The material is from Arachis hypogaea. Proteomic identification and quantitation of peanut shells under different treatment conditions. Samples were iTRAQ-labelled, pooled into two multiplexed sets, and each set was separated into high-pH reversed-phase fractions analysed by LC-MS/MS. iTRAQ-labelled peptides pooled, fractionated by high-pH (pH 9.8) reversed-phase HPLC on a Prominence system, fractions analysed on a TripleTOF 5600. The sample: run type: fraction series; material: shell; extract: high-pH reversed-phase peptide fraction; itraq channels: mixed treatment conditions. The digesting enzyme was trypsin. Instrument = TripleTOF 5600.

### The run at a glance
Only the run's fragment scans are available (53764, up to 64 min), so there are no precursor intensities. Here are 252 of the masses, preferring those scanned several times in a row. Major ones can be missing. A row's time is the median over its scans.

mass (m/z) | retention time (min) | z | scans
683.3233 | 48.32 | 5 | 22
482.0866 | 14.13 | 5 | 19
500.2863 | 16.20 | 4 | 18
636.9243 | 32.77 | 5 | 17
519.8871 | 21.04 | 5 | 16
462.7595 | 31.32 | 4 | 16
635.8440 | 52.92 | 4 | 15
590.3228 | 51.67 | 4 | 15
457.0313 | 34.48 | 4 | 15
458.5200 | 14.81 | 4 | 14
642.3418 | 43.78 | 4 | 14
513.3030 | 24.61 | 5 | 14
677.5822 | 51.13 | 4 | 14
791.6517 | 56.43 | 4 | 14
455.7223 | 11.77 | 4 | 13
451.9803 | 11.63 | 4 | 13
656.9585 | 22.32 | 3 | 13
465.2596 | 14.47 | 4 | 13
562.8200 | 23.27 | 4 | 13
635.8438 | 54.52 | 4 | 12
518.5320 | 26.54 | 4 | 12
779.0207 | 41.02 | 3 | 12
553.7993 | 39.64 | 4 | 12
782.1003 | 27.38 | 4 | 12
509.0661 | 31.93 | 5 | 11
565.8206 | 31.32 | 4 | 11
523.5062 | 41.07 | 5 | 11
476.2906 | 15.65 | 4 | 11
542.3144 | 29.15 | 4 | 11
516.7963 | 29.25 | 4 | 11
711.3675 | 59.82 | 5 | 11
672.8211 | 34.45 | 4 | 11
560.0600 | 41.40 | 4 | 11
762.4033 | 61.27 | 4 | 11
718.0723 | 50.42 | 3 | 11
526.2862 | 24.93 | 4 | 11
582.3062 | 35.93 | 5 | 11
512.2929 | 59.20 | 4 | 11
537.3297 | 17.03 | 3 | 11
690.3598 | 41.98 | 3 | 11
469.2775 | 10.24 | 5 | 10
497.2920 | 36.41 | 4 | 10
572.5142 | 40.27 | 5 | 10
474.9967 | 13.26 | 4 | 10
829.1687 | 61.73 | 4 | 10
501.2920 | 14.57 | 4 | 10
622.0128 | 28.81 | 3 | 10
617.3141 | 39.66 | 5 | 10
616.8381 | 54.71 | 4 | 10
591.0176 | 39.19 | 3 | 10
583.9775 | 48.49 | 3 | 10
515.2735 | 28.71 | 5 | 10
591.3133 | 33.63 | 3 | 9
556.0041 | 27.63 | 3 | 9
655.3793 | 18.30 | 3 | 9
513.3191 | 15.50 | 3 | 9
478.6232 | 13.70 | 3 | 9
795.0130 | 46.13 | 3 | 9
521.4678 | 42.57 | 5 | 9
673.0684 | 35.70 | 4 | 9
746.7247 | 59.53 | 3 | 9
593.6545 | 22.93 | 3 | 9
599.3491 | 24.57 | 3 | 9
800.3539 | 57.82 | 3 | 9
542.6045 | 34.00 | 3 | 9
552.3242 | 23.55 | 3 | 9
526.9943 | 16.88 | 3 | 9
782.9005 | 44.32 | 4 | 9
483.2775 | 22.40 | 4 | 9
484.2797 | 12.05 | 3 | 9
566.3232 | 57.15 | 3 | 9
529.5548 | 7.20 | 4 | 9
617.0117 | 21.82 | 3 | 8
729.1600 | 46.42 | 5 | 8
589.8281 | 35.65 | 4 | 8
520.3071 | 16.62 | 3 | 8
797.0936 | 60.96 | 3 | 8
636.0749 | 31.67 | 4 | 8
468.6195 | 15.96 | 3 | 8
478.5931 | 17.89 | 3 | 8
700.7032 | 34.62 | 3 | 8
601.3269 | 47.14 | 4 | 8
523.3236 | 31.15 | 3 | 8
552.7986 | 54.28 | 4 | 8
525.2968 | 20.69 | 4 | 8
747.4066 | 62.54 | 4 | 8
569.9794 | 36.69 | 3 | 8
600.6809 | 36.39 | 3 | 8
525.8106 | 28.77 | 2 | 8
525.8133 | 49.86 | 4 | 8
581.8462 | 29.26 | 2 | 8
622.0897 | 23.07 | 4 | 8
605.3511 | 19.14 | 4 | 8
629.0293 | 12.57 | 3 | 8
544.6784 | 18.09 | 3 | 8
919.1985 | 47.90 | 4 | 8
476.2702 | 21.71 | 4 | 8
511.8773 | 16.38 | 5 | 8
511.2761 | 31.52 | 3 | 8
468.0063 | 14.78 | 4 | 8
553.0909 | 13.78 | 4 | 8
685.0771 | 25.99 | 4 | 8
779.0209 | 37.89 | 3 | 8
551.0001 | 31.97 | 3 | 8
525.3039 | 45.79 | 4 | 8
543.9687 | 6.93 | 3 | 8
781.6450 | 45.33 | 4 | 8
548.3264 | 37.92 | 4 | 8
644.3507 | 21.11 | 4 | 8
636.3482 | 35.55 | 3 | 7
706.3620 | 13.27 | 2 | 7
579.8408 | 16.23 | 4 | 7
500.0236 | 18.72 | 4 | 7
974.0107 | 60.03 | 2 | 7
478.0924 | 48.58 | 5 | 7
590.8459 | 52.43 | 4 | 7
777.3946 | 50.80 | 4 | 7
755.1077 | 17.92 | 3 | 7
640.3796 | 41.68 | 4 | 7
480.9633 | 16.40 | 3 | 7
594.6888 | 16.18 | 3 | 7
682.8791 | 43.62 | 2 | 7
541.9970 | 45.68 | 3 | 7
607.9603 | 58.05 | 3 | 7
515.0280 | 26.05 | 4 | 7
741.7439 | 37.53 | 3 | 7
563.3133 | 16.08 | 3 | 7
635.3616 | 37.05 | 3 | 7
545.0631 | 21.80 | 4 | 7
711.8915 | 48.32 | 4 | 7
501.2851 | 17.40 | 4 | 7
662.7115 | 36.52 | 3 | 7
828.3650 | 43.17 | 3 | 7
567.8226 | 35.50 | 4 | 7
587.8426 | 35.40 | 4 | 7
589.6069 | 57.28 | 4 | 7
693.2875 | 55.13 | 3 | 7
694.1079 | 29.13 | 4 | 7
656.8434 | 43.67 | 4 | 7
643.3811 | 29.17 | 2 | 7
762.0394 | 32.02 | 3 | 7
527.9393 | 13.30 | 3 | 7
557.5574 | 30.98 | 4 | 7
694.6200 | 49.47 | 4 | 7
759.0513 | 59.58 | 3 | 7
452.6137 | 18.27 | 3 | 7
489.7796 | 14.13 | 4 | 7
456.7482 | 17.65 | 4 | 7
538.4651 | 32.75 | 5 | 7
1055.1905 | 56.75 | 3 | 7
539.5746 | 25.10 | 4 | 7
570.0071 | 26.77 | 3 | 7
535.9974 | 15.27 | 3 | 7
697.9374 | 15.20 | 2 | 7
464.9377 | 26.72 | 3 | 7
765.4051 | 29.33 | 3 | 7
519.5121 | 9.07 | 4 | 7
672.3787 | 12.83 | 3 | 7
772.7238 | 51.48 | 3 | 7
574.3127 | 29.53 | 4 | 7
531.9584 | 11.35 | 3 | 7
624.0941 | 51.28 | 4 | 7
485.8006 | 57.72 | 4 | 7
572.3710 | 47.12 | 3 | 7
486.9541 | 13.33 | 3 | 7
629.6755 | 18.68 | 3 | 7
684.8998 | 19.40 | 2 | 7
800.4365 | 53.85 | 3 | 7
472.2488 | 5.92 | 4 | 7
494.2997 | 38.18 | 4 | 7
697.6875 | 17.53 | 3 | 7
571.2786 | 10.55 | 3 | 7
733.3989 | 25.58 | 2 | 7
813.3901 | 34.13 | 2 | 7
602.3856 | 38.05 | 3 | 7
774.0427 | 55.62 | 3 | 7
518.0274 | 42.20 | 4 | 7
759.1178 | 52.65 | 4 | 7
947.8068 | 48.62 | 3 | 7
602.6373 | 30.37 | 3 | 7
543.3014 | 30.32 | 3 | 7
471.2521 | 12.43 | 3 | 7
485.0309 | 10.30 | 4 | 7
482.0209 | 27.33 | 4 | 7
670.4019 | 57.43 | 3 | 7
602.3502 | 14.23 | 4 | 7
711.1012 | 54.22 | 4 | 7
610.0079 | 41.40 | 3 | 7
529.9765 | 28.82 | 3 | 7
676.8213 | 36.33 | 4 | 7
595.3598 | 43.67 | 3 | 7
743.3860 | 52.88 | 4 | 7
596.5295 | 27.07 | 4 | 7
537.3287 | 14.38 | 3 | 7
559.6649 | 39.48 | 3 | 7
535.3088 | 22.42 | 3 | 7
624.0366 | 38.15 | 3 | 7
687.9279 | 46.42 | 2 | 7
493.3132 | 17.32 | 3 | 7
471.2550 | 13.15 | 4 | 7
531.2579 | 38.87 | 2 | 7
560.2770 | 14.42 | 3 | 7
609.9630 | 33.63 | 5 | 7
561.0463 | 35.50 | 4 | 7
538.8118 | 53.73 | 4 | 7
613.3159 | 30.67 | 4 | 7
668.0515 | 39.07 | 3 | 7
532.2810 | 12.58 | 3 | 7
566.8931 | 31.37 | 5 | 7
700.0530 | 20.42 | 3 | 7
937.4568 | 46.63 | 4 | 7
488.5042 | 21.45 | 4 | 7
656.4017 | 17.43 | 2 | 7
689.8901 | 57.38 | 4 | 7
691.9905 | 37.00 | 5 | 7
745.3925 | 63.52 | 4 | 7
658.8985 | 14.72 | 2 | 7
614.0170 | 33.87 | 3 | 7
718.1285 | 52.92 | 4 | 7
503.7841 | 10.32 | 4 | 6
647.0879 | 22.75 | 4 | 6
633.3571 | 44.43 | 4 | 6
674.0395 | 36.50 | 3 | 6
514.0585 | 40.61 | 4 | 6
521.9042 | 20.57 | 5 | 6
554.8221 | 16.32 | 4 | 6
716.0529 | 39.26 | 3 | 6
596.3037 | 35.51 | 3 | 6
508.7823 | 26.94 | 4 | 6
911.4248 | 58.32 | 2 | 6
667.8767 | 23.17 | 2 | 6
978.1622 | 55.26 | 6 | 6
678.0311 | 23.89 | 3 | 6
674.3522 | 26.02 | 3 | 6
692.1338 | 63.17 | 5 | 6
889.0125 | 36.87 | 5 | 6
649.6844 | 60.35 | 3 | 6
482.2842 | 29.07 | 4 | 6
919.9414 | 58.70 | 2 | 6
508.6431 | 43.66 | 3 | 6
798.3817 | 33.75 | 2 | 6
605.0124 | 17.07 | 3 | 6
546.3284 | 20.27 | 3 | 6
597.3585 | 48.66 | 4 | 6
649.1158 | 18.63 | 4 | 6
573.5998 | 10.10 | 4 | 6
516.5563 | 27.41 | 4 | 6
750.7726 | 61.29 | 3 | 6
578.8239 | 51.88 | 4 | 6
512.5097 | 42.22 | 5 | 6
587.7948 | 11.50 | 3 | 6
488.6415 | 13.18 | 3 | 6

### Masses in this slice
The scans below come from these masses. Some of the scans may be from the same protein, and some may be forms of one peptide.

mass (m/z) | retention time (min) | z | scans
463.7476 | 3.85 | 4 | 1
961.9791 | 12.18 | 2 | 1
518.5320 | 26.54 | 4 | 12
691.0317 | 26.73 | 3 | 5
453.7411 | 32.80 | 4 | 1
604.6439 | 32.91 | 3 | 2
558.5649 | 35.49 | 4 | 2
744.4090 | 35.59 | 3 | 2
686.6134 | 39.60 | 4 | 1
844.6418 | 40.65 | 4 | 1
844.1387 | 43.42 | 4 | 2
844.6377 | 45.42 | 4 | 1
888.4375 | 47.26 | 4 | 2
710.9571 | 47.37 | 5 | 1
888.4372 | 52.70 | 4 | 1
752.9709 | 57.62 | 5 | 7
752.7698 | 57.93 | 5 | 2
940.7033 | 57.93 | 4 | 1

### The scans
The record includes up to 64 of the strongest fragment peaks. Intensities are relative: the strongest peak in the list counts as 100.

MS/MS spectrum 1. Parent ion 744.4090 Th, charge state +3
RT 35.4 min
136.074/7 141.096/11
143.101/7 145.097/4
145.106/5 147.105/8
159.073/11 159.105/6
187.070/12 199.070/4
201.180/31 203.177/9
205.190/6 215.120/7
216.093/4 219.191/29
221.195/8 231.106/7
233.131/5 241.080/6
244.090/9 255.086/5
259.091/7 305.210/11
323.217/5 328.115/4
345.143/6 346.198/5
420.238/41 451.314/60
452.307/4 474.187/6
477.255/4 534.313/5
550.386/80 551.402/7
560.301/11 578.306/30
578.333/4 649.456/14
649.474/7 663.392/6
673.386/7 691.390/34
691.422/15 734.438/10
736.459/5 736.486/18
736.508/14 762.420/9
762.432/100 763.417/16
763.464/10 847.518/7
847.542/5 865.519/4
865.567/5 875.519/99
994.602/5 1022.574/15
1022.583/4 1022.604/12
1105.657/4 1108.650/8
Peak labels: 451.314 y1+ +K[+304.2054] | 550.386 y2+ +V | 649.456 y3+ +V | 736.486 y4+ +S | 865.519 y5+ +E | 420.238 b1+ +[+304.2054]-N[+0.9840] | 477.255 b2+ +G | 578.306 b3+ +T | 691.390 b4+ +L | 762.432 b5+ +A | 875.519 b6+ +I | 1022.583 b7+ +F | 847.518 y5-H2O+ | 762.420 y12-NH3++ | 560.301 b3-H2O+ | 673.386 b4-H2O+ | 663.392 a4+ | 734.438 a5+ | 187.070 int(GE) | 241.080 int(EE-H2O) | 259.091 int(EE) | 345.143 int(TGGE) | 305.210 cleaved tag
Likeliest peptide: [+304.2054]-N[+0.9840]GTLAIFTGGEESVVK[+304.2054]
Certainty: 0.99
Source protein: 3-hydroxyisobutyrate dehydrogenase-like 1, mitochondrial (Ahy_A03g014502, A0A445DY80)

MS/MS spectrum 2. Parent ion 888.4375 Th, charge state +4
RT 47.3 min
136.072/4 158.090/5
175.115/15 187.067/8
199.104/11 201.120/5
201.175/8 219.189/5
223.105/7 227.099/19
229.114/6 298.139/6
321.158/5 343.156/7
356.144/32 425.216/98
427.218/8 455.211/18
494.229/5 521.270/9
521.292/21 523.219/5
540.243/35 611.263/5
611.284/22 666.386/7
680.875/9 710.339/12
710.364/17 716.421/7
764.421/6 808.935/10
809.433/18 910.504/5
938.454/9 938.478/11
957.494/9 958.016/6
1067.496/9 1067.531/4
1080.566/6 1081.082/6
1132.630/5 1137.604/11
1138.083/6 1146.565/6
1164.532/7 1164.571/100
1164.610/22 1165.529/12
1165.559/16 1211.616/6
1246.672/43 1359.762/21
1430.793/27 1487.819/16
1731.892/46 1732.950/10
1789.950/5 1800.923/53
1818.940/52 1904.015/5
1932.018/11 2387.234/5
Peak labels: 175.115 y1+ +R | 425.216 y3+ +SY | 540.243 y4+ +N[+0.9840] | 611.284 y5+ +A | 710.339 y6+ +V | 938.454 y8+ +EV | 1067.496 y9+ +E | 1164.571 y10+ +P | 521.292 b2+ +[+304.2054]-TD | 764.421 b4+ +SR | 1132.630 b8+ | 1246.672 b9+ +N | 1359.762 b10+ +L | 1430.793 b11+ +A | 1487.819 b12+ +G | 808.935 b13++ +E | 1731.892 b14+ +N[+0.9840] | 1818.940 b15+ +S | 1932.018 b16+ +I | 1080.566 b18++ +ID | 2387.234 b20+ +NL | 158.090 y1-NH3+ | 321.158 y2-NH3+ | 523.219 y4-NH3+ | 1146.565 y10-H2O+ | 1800.923 b15-H2O+ | 957.494 b16-H2O++ | 1904.015 a16+ | 356.144 int(PEE) | 809.433 b13++ M+1
Likeliest peptide: [+304.2054]-TDSRPSIANLAGEN[+0.9840]SIIDNLPEEVVAN[+0.9840]SYR
Certainty: 0.95
Source protein: Iso-Ara h3 (Q0GM57)

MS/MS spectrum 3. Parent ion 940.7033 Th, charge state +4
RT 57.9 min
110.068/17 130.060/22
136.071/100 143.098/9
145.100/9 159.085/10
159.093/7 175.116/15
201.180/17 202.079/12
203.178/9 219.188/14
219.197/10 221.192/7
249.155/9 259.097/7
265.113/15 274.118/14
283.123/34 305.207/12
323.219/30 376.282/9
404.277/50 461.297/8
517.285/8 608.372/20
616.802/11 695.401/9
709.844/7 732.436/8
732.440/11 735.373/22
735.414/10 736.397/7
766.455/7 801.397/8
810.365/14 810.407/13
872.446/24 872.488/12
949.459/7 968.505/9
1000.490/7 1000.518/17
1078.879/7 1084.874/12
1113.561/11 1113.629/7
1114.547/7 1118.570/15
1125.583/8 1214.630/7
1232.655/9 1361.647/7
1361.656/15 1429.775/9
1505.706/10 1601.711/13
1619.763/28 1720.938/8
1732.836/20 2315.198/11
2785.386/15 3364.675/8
Peak labels: 175.116 y1+ +R | 735.373 y6+ | 872.446 y7+ +H | 1000.490 y8+ +Q | 1113.561 y9+ +L | 404.277 b1+ +[+304.2054]-V | 732.436 b4+ +RGD | 1118.570 b7+ +EQE | 616.802 b8++ +N | 1361.656 b9+ +E | 709.844 b10++ +G | 1505.706 b11+ +S | 1619.763 b12+ +N | 1732.836 b13+ +I | 1214.630 b8-H2O+ | 376.282 a1+
Likeliest peptide: [+304.2054]-VRGDEQENEGSNIFSGFAQEFLQHAFQVDR via the M+1 peak
Certainty: 0.85
Source protein: Iso-Ara h3 (Q0GM57)

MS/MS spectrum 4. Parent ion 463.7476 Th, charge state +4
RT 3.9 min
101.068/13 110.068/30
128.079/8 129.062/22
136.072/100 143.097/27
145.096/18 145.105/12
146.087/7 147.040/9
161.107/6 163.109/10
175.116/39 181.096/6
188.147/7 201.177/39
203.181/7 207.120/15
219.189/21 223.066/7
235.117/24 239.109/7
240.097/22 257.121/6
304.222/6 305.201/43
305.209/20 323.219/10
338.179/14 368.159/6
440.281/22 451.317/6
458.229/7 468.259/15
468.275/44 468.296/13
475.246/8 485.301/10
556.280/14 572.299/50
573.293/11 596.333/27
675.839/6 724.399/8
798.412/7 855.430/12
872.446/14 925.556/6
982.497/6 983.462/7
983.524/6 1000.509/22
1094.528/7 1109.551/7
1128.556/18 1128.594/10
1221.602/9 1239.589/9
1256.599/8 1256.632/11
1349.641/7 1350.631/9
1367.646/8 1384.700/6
Peak labels: 175.116 y1+ +R | 338.179 y2+ +Y | 475.246 y3+ +H | 572.299 y4+ +P | 872.446 y7+ +GSR | 1000.509 y8+ +Q | 1128.556 y9+ +Q | 1256.632 y10+ +Q | 1384.700 y11+ +Q | 468.275 b1+ +[+304.2054]-Y | 596.333 b2+ +Q | 724.399 b3+ +Q | 798.412 y6-NH3+ | 855.430 y7-NH3+ | 982.497 y8-H2O+ | 983.462 y8-NH3+ | 556.280 y9-NH3++ | 1239.589 y10-NH3+ | 1367.646 y11-NH3+ | 440.281 a1+
Likeliest peptide: [+304.2054]-YQQQQGSRPHYR
Certainty: 0.99
Source protein: Iso-Ara h3 (Q0GM57)

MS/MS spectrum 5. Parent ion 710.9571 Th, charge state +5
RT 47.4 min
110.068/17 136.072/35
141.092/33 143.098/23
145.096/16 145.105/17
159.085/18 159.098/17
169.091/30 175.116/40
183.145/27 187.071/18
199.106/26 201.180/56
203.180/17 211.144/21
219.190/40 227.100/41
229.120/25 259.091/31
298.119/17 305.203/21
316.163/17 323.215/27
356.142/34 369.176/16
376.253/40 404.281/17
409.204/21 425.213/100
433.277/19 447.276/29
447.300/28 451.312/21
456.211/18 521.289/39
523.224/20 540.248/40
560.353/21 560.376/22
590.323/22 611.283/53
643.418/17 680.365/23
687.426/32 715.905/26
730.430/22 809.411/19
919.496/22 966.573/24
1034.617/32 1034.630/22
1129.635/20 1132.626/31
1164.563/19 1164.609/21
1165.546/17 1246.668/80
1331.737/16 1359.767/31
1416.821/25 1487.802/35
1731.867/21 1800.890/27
Peak labels: 175.116 y1+ +R | 425.213 y3+ +SY | 540.248 y4+ +N[+0.9840] | 611.283 y5+ +A | 809.411 y7+ +VV | 1164.563 y10+ +PEE | 521.289 b2+ +[+304.2054]-TD | 1132.626 b8+ | 1246.668 b9+ +N | 1359.767 b10+ +L | 715.905 b11++ +A | 1487.802 b12+ +G | 523.224 y4-NH3+ | 1800.890 b15-NH3+
Likeliest peptide: [+304.2054]-TDSRPSIANLAGENSIIDNLPEEVVAN[+0.9840]SYR via the M+1 peak
Certainty: 0.40
Next best: [+304.2054]-TDSRPSIANLAGEN[+0.9840]SIIDNLPEEVVAN[+0.9840]SYR 0.30; [+304.2054]-TDSRPSIANLAGENSIIDN[+0.9840]LPEEVVAN[+0.9840]SYR 0.15
Source protein: Iso-Ara h3 (Q0GM57)

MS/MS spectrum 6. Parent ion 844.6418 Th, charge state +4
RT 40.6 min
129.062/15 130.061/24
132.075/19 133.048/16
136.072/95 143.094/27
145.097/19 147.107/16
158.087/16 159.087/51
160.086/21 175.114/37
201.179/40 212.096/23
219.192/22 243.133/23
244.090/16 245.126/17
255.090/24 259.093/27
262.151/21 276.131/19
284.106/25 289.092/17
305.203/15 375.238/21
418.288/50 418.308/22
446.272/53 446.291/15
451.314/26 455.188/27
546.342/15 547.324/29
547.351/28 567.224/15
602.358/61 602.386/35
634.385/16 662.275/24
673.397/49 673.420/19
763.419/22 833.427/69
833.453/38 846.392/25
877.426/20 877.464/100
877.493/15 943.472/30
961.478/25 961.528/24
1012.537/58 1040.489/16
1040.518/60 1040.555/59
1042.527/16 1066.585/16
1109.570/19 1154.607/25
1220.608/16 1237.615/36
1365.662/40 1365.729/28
Peak labels: 262.151 y2+ +SR | 375.238 y3+ +L | 446.272 y4+ +A | 602.358 y6+ +GV | 673.397 y7+ +A | 833.427 y8+ +C[+57.0215] | 961.478 y9+ +Q | 1237.615 y11+ +EF | 1365.662 y12+ +Q | 846.392 y15++ +PNN[+0.9840] | 763.419 b4+ | 877.464 b6+ +GG | 1040.518 b7+ +Y | 245.126 y2-NH3+ | 943.472 y9-H2O+ | 455.188 int(PNN[+0.9840]Q)
Likeliest peptide: [+304.2054]-IESEGGYIETWNPNN[+0.9840]QEFQC[+57.0215]AGVALSR via the M+1 peak
Certainty: 0.45
Next best: [+304.2054]-IESEGGYIETWN[+0.9840]PNN[+0.9840]QEFQC[+57.0215]AGVALSR 0.20; [+304.2054]-IESEGGYIETWN[+0.9840]PN[+0.9840]NQEFQC[+57.0215]AGVALSR 0.10; [+304.2054]-IESEGGYIETWN[+0.9840]PNNQEFQC[+57.0215]AGVALSR via the M+1 peak 0.05
Source protein: Iso-Ara h3 (Q0GM57), if the peptide is right

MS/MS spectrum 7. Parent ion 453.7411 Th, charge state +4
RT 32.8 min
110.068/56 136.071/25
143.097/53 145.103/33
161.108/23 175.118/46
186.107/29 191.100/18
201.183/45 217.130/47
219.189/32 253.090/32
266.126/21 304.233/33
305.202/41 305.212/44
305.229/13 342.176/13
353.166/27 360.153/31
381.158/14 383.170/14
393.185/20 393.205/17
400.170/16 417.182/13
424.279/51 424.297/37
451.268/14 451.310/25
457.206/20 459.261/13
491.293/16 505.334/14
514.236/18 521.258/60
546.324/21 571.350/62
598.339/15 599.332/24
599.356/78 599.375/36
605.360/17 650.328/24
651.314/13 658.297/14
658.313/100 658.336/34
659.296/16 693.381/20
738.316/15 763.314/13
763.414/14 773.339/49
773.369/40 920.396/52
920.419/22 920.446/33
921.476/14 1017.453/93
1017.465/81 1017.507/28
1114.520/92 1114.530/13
Peak labels: 175.118 y1+ +R | 393.185 y3+ +SM | 521.258 y4+ +Q | 658.313 y5+ +H | 773.339 y6+ +D | 920.396 y7+ +F | 1017.453 y8+ +P | 1114.520 y9+ +P | 599.356 b2+ +[+304.2054]-FF | 424.279 a1+ | 571.350 a2+ | 110.068 imm. H | 305.212 cleaved tag
Likeliest peptide: [+304.2054]-FFVPPFDHQSMR
Certainty: 0.99
Source protein: Iso-Ara h3 (Q0GM57)

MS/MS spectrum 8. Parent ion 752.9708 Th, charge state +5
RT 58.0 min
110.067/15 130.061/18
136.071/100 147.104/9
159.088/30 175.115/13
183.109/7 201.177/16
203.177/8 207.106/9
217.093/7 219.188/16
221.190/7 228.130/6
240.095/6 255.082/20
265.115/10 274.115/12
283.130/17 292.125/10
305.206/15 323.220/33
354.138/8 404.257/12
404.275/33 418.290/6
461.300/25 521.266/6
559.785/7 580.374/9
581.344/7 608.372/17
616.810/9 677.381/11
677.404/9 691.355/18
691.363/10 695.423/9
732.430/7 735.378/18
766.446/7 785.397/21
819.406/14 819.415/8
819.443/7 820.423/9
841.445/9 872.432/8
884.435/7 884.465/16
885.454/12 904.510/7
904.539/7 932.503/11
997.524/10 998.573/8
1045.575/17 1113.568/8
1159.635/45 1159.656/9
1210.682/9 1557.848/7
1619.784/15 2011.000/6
Peak labels: 175.115 y1+ +R | 735.378 y6+ | 872.432 y7+ +H | 1113.568 y9+ +LQ | 404.275 b1+ +[+304.2054]-V | 732.430 b4+ +RGD | 559.785 b7++ +EQE | 616.810 b8++ +N | 1619.784 b12+
Likeliest peptide: [+304.2054]-VRGDEQENEGSNIFSGFAQEFLQHAFQVDR via the M+2 peak
Certainty: 0.75
Next best: [+304.2054]-VRGDEQENEGSN[+0.9840]IFSGFAQEFLQHAFQVDR via the M+1 peak 0.10
The extra dalton could be deamidation or an isotope peak.
Source protein: Iso-Ara h3 (Q0GM57)

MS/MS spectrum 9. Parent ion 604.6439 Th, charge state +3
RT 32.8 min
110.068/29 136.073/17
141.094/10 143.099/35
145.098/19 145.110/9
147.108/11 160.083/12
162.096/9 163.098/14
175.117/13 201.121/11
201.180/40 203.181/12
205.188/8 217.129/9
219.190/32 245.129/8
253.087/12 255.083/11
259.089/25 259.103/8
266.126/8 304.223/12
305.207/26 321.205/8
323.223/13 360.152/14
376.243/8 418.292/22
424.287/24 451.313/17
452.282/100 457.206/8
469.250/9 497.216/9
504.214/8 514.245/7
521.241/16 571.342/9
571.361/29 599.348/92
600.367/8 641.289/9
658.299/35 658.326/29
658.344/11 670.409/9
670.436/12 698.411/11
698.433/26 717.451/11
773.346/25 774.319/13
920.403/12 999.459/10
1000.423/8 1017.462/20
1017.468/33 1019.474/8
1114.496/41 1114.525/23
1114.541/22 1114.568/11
Same neutral mass as scan 7, at another charge and at about the same time. The peaks in common include that scan's b2+, y1+, y5+, y6+, y7+, y8+ and y9+.
Peak labels: 175.117 y1+ +R | 521.241 y4+ +QSM | 658.299 y5+ +H | 773.346 y6+ +D | 920.403 y7+ +F | 1017.462 y8+ +P | 1114.496 y9+ +P | 452.282 b1+ +[+304.2054]-F | 599.348 b2+ +F | 698.411 b3+ +V | 504.214 y4-NH3+ | 641.289 y5-NH3+ | 999.459 y8-H2O+ | 1000.423 y8-NH3+ | 424.287 a1+ | 571.361 a2+ | 670.436 a3+ | 360.152 int(PFD) | 457.206 int(PPFD) | 110.068 imm. H
Likeliest peptide: [+304.2054]-FFVPPFDHQSMR
Certainty: 0.99
Source protein: Iso-Ara h3 (Q0GM57)

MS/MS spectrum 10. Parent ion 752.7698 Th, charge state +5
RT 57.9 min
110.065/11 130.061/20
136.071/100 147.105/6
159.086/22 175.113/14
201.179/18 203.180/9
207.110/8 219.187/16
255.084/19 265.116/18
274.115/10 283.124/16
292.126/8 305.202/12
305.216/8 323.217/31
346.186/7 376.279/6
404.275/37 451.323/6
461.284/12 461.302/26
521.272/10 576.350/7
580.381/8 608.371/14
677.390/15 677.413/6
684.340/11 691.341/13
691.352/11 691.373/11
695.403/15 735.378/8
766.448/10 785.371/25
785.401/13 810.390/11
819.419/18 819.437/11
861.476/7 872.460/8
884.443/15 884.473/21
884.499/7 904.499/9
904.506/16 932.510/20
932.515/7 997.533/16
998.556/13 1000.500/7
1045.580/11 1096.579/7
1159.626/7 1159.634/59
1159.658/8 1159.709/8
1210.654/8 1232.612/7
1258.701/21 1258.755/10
Peak labels: 735.378 y6+ | 1000.500 y8+ +QH | 404.275 b1+ +[+304.2054]-V | 861.476 b5+ | 1232.612 b8+ +QEN | 810.390 b12++ | 376.279 a1+
Likeliest peptide: [+304.2054]-VRGDEQENEGSNIFSGFAQEFLQHAFQVDR via the M+1 peak
Certainty: 0.45
Source protein: Iso-Ara h3 (Q0GM57), if the peptide is right

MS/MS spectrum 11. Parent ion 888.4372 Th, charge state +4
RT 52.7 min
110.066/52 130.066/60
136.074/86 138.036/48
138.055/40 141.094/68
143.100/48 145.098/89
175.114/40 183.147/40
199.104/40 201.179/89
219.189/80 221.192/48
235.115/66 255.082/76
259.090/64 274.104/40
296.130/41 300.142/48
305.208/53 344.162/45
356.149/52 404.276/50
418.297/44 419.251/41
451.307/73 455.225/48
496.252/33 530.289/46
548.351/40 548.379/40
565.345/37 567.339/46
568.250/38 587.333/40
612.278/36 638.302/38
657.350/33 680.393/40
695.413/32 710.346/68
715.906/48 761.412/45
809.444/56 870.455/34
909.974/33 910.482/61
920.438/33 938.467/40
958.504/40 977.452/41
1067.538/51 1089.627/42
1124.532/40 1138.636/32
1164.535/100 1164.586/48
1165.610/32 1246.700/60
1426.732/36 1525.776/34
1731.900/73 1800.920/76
Peak labels: 710.346 y6+ | 938.467 y8+ +EV | 1164.535 y10+ +PE | 910.482 y16++ | 1246.700 b9+ | 680.393 b10++ +L | 715.906 b11++ +A | 1731.900 b14+ +GEN[+0.9840] | 909.974 b15++ +S | 920.438 y8-H2O+ | 1800.920 b15-H2O+ | 136.074 imm. Y
Likeliest peptide: [+304.2054]-TDSRPSIANLAGEN[+0.9840]SIIDNLPEEVVAN[+0.9840]SYR
Certainty: 0.35
Source protein: Iso-Ara h3 (Q0GM57), if the peptide is right

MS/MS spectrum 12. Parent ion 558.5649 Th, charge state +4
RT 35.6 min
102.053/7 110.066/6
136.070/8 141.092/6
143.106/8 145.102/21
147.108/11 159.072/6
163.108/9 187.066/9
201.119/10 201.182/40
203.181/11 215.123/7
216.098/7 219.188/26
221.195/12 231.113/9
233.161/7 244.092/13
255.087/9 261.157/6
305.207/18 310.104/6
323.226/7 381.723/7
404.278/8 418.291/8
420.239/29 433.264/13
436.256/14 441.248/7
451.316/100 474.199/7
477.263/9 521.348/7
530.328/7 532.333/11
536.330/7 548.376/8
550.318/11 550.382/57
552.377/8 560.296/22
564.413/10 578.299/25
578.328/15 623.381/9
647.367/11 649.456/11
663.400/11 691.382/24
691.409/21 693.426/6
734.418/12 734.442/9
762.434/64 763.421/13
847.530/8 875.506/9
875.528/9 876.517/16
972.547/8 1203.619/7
Same neutral mass as scan 1, in a different charge state and at about the same time. Recurring here: that scan's b2+, b3+, b4+, b5+, b6+, y1+, y2+ and y3+.
Peak labels: 451.316 y1+ +K[+304.2054] | 550.382 y2+ +V | 649.456 y3+ +V | 433.264 y5++ +ES | 420.239 b1+ +[+304.2054]-N[+0.9840] | 477.263 b2+ +G | 578.299 b3+ +T | 691.382 b4+ +L | 762.434 b5+ +A | 875.506 b6+ +I | 847.530 y5-H2O+ | 560.296 b3-H2O+ | 550.318 a3+ | 216.098 int(TGG) | 233.161 int(IF-CO) | 244.092 int(GGE) | 261.157 int(IF) | 102.053 imm. E
Likeliest peptide: [+304.2054]-N[+0.9840]GTLAIFTGGEESVVK[+304.2054]
Certainty: 0.99
Source protein: 3-hydroxyisobutyrate dehydrogenase-like 1, mitochondrial (Ahy_A03g014502, A0A445DY80)

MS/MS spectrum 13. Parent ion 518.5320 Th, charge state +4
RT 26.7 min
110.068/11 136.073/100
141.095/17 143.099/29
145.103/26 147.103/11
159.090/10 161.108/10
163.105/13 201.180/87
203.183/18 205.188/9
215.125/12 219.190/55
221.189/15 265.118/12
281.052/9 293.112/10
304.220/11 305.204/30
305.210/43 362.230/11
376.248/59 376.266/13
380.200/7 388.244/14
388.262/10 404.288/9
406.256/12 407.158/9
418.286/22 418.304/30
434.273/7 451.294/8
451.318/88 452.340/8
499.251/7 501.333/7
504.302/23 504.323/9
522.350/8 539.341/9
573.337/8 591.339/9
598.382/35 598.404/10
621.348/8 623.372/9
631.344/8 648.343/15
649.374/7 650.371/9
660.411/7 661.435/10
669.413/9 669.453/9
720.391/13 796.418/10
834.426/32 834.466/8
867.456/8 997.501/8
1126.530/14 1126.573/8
Peak labels: 451.318 y1+ +K[+304.2054] | 598.382 y2+ +F | 669.413 y3+ +A | 376.248 b1+ +[+304.2054]-A | 504.302 b2+ +Q | 591.339 b3+ +S | 720.391 b4+ +E | 834.426 b5+ +N | 997.501 b6+ +Y | 1126.530 b7+ +E | 573.337 b3-H2O+ | 407.158 int(ENY) | 305.210 cleaved tag
Likeliest peptide: [+304.2054]-AQSENYEYLAFK[+304.2054]
Certainty: 0.99
Source protein: Iso-Ara h3 (Q0GM57)

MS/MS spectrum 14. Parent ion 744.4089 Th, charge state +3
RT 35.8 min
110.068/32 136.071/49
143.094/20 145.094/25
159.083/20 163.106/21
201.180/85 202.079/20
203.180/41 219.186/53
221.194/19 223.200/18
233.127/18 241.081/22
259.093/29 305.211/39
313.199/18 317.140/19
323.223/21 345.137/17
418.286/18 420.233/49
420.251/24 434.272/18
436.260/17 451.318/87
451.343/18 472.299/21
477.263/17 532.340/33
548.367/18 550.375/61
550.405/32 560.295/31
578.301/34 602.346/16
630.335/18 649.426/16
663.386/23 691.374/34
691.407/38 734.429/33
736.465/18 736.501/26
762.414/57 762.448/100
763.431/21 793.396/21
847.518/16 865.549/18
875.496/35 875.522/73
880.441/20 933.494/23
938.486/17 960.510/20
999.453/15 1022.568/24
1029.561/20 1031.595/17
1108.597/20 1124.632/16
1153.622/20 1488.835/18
The same precursor as scan 1 and at about the same time. The peaks in common include scan 1's b2+, b3+, b4+, b6+, b7+, y1+, y2+ and y4+.
Peak labels: 451.318 y1+ +K[+304.2054] | 550.375 y2+ +V | 736.501 y4+ +SV | 1108.597 y8+ | 420.233 b1+ +[+304.2054]-N[+0.9840] | 477.263 b2+ +G | 578.301 b3+ +T | 691.374 b4+ +L | 875.522 b6+ +AI | 1022.568 b7+ +F | 847.518 y5-H2O+ | 762.414 y12-NH3++ | 560.295 b3-H2O+ | 345.137 int(TGGE) | 305.211 cleaved tag
Likeliest peptide: [+304.2054]-N[+0.9840]GTLAIFTGGEESVVK[+304.2054]
Certainty: 0.99
Source protein: 3-hydroxyisobutyrate dehydrogenase-like 1, mitochondrial (Ahy_A03g014502, A0A445DY80)

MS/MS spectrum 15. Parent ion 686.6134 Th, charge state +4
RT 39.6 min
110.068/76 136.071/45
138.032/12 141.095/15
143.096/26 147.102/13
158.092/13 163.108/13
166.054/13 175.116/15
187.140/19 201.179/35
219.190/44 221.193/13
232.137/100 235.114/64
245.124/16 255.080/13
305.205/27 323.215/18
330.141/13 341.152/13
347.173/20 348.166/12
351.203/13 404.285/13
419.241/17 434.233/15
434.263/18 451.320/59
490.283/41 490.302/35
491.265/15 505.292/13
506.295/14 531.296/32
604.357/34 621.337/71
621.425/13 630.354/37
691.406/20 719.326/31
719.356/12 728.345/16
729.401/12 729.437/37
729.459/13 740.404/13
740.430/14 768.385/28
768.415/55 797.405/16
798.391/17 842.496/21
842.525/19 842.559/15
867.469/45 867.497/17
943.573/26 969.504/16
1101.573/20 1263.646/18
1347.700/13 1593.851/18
Peak labels: 175.116 y1+ +R | 232.137 y2+ +G | 347.173 y3+ +N[+0.9840] | 531.296 y5+ +AL | 630.354 y6+ +V | 729.437 y7+ +V | 842.496 y8+ +I | 943.573 y9+ +T | 740.430 y14++ | 490.302 b2+ +[+304.2054]-NA | 621.337 b3+ +M | 768.415 b4+ +F | 867.469 b5+ +V | 1101.573 b7+ +PH | 158.092 y1-NH3+ | 330.141 y3-NH3+ | 1347.700 b9-H2O+
Likeliest peptide: [+304.2054]-NAMFVPHYTLNAHTIVVALN[+0.9840]GR
Certainty: 0.80
Source protein: Iso-Ara h3 (Q0GM57), if the peptide is right

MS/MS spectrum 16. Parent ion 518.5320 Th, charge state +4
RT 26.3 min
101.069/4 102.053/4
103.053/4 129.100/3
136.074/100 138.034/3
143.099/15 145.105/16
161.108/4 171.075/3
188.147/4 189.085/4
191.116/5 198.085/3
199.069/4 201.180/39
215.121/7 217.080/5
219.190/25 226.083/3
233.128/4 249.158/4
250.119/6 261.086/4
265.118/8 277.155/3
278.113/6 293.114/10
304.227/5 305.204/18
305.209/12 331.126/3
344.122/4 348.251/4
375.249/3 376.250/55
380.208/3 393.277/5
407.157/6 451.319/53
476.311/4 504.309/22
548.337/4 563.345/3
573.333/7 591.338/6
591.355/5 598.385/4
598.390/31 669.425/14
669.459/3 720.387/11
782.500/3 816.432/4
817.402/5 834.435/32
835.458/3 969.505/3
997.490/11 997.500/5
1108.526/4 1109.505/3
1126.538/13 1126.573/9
The same precursor as scan 13 and at about the same time. The peaks in common include scan 13's b3+, b4+, b5+, b6+, b7+, y1+, y2+ and y3+.
Peak labels: 451.319 y1+ +K[+304.2054] | 598.385 y2+ +F | 669.425 y3+ +A | 782.500 y4+ +L | 376.250 b1+ +[+304.2054]-A | 504.309 b2+ +Q | 591.338 b3+ +S | 720.387 b4+ +E | 834.435 b5+ +N | 997.490 b6+ +Y | 1126.538 b7+ +E | 573.333 b3-H2O+ | 817.402 b5-NH3+ | 1108.526 b7-H2O+ | 1109.505 b7-NH3+ | 348.251 a1+ | 476.311 a2+ | 563.345 a3+ | 199.069 int(SE-H2O) | 217.080 int(SE) | 250.119 int(NY-CO) | 265.118 int(YE-CO) | 277.155 int(YL) | 278.113 int(NY) | 293.114 int(YE) | 331.126 int(SEN) | 407.157 int(ENY) | 136.074 imm. Y
Likeliest peptide: [+304.2054]-AQSENYEYLAFK[+304.2054]
Certainty: 0.99
Source protein: Iso-Ara h3 (Q0GM57)

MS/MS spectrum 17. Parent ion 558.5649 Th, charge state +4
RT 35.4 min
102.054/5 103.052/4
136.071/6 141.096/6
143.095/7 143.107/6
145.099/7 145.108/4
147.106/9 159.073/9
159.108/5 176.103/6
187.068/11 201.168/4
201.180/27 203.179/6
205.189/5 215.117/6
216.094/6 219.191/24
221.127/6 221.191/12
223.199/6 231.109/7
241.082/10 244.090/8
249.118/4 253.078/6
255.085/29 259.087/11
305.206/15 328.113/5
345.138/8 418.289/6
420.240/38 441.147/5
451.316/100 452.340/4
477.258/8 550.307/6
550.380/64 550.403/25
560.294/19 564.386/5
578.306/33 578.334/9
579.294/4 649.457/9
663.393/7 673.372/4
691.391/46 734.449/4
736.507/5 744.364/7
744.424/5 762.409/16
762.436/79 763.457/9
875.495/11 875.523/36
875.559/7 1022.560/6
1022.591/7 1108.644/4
The same precursor as scan 12 and at about the same time. The peaks in common include that scan's b2+, b3+, b4+, b5+, b6+, y1+, y2+ and y3+.
Peak labels: 451.316 y1+ +K[+304.2054] | 550.380 y2+ +V | 649.457 y3+ +V | 420.240 b1+ +[+304.2054]-N[+0.9840] | 477.258 b2+ +G | 578.306 b3+ +T | 691.391 b4+ +L | 762.436 b5+ +A | 875.523 b6+ +I | 1022.591 b7+ +F | 762.409 y12-NH3++ | 560.294 b3-H2O+ | 673.372 b4-H2O+ | 744.424 b5-H2O+ | 550.307 a3+ | 663.393 a4+ | 244.090 int(GGE) | 345.138 int(TGGE) | 102.054 imm. E
Likeliest peptide: [+304.2054]-N[+0.9840]GTLAIFTGGEESVVK[+304.2054]
Certainty: 0.99
Source protein: 3-hydroxyisobutyrate dehydrogenase-like 1, mitochondrial (Ahy_A03g014502, A0A445DY80)

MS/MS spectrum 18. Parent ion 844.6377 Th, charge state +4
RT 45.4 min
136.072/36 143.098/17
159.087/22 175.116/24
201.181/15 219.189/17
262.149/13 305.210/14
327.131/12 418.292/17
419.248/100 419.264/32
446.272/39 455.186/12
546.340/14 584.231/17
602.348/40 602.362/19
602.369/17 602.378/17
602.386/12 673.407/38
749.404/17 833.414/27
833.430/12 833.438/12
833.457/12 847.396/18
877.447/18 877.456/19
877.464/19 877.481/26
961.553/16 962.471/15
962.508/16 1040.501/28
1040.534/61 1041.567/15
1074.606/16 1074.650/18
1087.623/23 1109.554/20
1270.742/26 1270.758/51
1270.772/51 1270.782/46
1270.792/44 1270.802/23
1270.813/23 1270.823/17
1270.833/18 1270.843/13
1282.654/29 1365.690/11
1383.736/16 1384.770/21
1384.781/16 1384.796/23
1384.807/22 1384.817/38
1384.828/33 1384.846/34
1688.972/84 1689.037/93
Peak labels: 175.116 y1+ +R | 262.149 y2+ +S | 446.272 y4+ +AL | 602.362 y6+ +GV | 673.407 y7+ +A | 833.430 y8+ +C[+57.0215] | 962.471 y9+ +Q[+0.9840] | 1109.554 y10+ +F | 418.292 b1+ +[+304.2054]-I | 877.456 b6+ | 1040.534 b7+ +Y | 1282.654 b9+ +IE | 1365.690 b10-H2O+
Likeliest peptide: [+304.2054]-IESEGGYIETWNPNNQEFQ[+0.9840]C[+57.0215]AGVALSR via the M+1 peak
Certainty: 0.20
Next best: [+304.2054]-IESEGGYIETWNPNN[+0.9840]QEFQ[+0.9840]C[+57.0215]AGVALSR 0.15; [+304.2054]-LESEGGYIETWNPNNQEFEC[+57.0215]AGVALSR via the M+1 peak 0.15; [+304.2054]-IESEGGYIETWN[+0.9840]PNNQEFQ[+0.9840]C[+57.0215]AGVALSR 0.15
Source protein: Iso-Ara h3 (Q0GM57), if the peptide is right

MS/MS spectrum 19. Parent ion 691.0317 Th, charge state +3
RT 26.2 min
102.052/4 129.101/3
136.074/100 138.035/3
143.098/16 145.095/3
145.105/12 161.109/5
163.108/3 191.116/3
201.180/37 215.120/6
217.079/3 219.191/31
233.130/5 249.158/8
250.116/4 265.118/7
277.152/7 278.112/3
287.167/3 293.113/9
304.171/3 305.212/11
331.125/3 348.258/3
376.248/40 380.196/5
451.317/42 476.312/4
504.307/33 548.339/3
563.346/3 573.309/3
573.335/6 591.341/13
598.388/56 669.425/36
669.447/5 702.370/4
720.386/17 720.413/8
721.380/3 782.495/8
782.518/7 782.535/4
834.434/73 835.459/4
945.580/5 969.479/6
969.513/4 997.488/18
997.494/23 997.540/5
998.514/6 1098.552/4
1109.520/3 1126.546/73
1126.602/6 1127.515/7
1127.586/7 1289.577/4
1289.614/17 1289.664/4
Same neutral mass as scan 13, at another charge. Recurring here: that scan's b3+, b4+, b5+, b6+, b7+, y1+, y2+ and y3+.
Peak labels: 451.317 y1+ +K[+304.2054] | 598.388 y2+ +F | 669.425 y3+ +A | 782.518 y4+ +L | 945.580 y5+ +Y | 376.248 b1+ +[+304.2054]-A | 504.307 b2+ +Q | 591.341 b3+ +S | 720.386 b4+ +E | 834.434 b5+ +N | 997.488 b6+ +Y | 1126.546 b7+ +E | 1289.577 b8+ +Y | 573.335 b3-H2O+ | 702.370 b4-H2O+ | 1109.520 b7-NH3+ | 348.258 a1+ | 476.312 a2+ | 563.346 a3+ | 265.118 int(YE-CO) | 278.112 int(NY) | 293.113 int(YE) | 331.125 int(SEN) | 136.074 imm. Y | 305.212 cleaved tag
Likeliest peptide: [+304.2054]-AQSENYEYLAFK[+304.2054]
Certainty: 0.99
Source protein: Iso-Ara h3 (Q0GM57)

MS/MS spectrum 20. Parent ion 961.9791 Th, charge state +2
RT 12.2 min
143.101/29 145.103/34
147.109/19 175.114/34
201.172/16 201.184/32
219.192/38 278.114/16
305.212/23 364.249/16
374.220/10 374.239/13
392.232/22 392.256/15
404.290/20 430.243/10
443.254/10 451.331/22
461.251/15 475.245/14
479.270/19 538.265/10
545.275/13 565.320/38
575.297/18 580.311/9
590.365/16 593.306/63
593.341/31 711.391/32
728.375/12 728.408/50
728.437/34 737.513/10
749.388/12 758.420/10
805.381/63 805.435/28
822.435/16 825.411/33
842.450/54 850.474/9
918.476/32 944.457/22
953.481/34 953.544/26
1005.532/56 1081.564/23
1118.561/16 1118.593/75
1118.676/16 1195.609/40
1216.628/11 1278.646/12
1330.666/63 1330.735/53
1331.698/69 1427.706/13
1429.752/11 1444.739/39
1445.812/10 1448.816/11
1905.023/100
Peak labels: 728.408 y7+ | 842.450 y8+ +N | 1118.593 y10+ +IY | 1330.666 y12+ +PD | 1444.739 y13+ +N | 479.270 b2+ +[+304.2054]-SS | 918.476 b6+ | 1081.564 b7+ +Y | 1195.609 b8+ +N | 711.391 y7-NH3+ | 825.411 y8-NH3+ | 1427.706 y13-NH3+ | 364.249 a1+ | 565.320 a3+ | 953.481 prec-NH3++ | 305.212 cleaved tag
Likeliest peptide: [+304.2054]-SSNPDIYNPQAGSLR
Certainty: 0.90
Source protein: Iso-Ara h3 (Q0GM57)

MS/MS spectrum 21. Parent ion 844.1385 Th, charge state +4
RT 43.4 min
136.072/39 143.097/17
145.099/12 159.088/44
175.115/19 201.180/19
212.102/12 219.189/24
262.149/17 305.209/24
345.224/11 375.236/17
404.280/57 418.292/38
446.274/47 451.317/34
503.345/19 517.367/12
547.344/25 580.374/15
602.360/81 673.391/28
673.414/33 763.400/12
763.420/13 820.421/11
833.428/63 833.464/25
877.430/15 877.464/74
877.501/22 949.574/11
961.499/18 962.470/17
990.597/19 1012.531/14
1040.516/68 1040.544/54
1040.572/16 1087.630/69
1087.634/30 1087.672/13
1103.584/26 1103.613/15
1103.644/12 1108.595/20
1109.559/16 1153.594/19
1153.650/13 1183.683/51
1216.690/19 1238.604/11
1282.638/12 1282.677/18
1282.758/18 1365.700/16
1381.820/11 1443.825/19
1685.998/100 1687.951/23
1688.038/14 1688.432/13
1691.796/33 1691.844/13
Peak labels: 175.115 y1+ +R | 262.149 y2+ +S | 375.236 y3+ +L | 446.274 y4+ +A | 602.360 y6+ +GV | 673.391 y7+ +A | 833.428 y8+ +C[+57.0215] | 961.499 y9+ +Q | 418.292 b1+ +[+304.2054]-I | 547.344 b2+ +E | 763.420 b4+ +SE | 820.421 b5+ +G | 877.464 b6+ +G | 1040.516 b7+ +Y | 1153.594 b8+ +I | 1282.638 b9+ +E | 1365.700 b10-H2O+ | 305.209 cleaved tag
Likeliest peptide: [+304.2054]-IESEGGYIETWNPNNQEFQC[+57.0215]AGVALSR
Certainty: 0.99
Source protein: Iso-Ara h3 (Q0GM57)

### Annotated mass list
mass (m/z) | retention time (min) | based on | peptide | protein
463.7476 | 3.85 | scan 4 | [+304.2054]-YQQQQGSRPHYR | Iso-Ara h3 (Q0GM57)
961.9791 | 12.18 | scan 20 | [+304.2054]-SSNPDIYNPQAGSLR | Iso-Ara h3 (Q0GM57)
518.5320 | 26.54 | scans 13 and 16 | [+304.2054]-AQSENYEYLAFK[+304.2054] | Iso-Ara h3 (Q0GM57)
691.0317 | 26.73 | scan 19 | [+304.2054]-AQSENYEYLAFK[+304.2054] | Iso-Ara h3 (Q0GM57)
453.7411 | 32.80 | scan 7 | [+304.2054]-FFVPPFDHQSMR | Iso-Ara h3 (Q0GM57)
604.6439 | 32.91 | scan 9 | [+304.2054]-FFVPPFDHQSMR | Iso-Ara h3 (Q0GM57)
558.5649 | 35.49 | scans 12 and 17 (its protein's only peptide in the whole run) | [+304.2054]-N[+0.9840]GTLAIFTGGEESVVK[+304.2054] | 3-hydroxyisobutyrate dehydrogenase-like 1, mitochondrial (A0A445DY80) (rests on one peptide)
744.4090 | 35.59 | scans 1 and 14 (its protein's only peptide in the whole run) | [+304.2054]-N[+0.9840]GTLAIFTGGEESVVK[+304.2054] | 3-hydroxyisobutyrate dehydrogenase-like 1, mitochondrial (A0A445DY80) (rests on one peptide)
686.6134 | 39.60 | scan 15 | [+304.2054]-NAMFVPHYTLNAHTIVVALN[+0.9840]GR (uncertain) | Iso-Ara h3 (Q0GM57), if the peptide is right
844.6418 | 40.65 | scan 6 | [+304.2054]-IESEGGYIETWNPNN[+0.9840]QEFQC[+57.0215]AGVALSR via the M+1 peak (only a guess) | Iso-Ara h3 (Q0GM57), if the peptide is right
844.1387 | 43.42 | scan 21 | [+304.2054]-IESEGGYIETWNPNNQEFQC[+57.0215]AGVALSR | Iso-Ara h3 (Q0GM57)
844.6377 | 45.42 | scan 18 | [+304.2054]-IESEGGYIETWNPNNQEFQ[+0.9840]C[+57.0215]AGVALSR via the M+1 peak (only a guess) | Iso-Ara h3 (Q0GM57), if the peptide is right
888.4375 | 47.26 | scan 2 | [+304.2054]-TDSRPSIANLAGEN[+0.9840]SIIDNLPEEVVAN[+0.9840]SYR | Iso-Ara h3 (Q0GM57)
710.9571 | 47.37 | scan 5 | [+304.2054]-TDSRPSIANLAGENSIIDNLPEEVVAN[+0.9840]SYR via the M+1 peak (modification uncertain) | Iso-Ara h3 (Q0GM57)
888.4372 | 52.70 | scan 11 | [+304.2054]-TDSRPSIANLAGEN[+0.9840]SIIDNLPEEVVAN[+0.9840]SYR (only a guess) | Iso-Ara h3 (Q0GM57), if the peptide is right
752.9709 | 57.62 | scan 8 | [+304.2054]-VRGDEQENEGSNIFSGFAQEFLQHAFQVDR via the M+2 peak (uncertain) | Iso-Ara h3 (Q0GM57)
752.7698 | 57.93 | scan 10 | [+304.2054]-VRGDEQENEGSNIFSGFAQEFLQHAFQVDR via the M+1 peak (only a guess) | Iso-Ara h3 (Q0GM57), if the peptide is right
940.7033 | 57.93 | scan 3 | [+304.2054]-VRGDEQENEGSNIFSGFAQEFLQHAFQVDR via the M+1 peak | Iso-Ara h3 (Q0GM57)

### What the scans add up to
- Scans 2, 3, 4, 5, 7, 8, 9, 13, 16, 19, 20 and 21: 7 peptides of Iso-Ara h3 (Q0GM57). These scans cover residues 46-72, 211-222, 228-257, 344-358, 440-481 and 498-509 of its 512 residues. Scans 6, 10, 11, 15 and 18 may belong here too.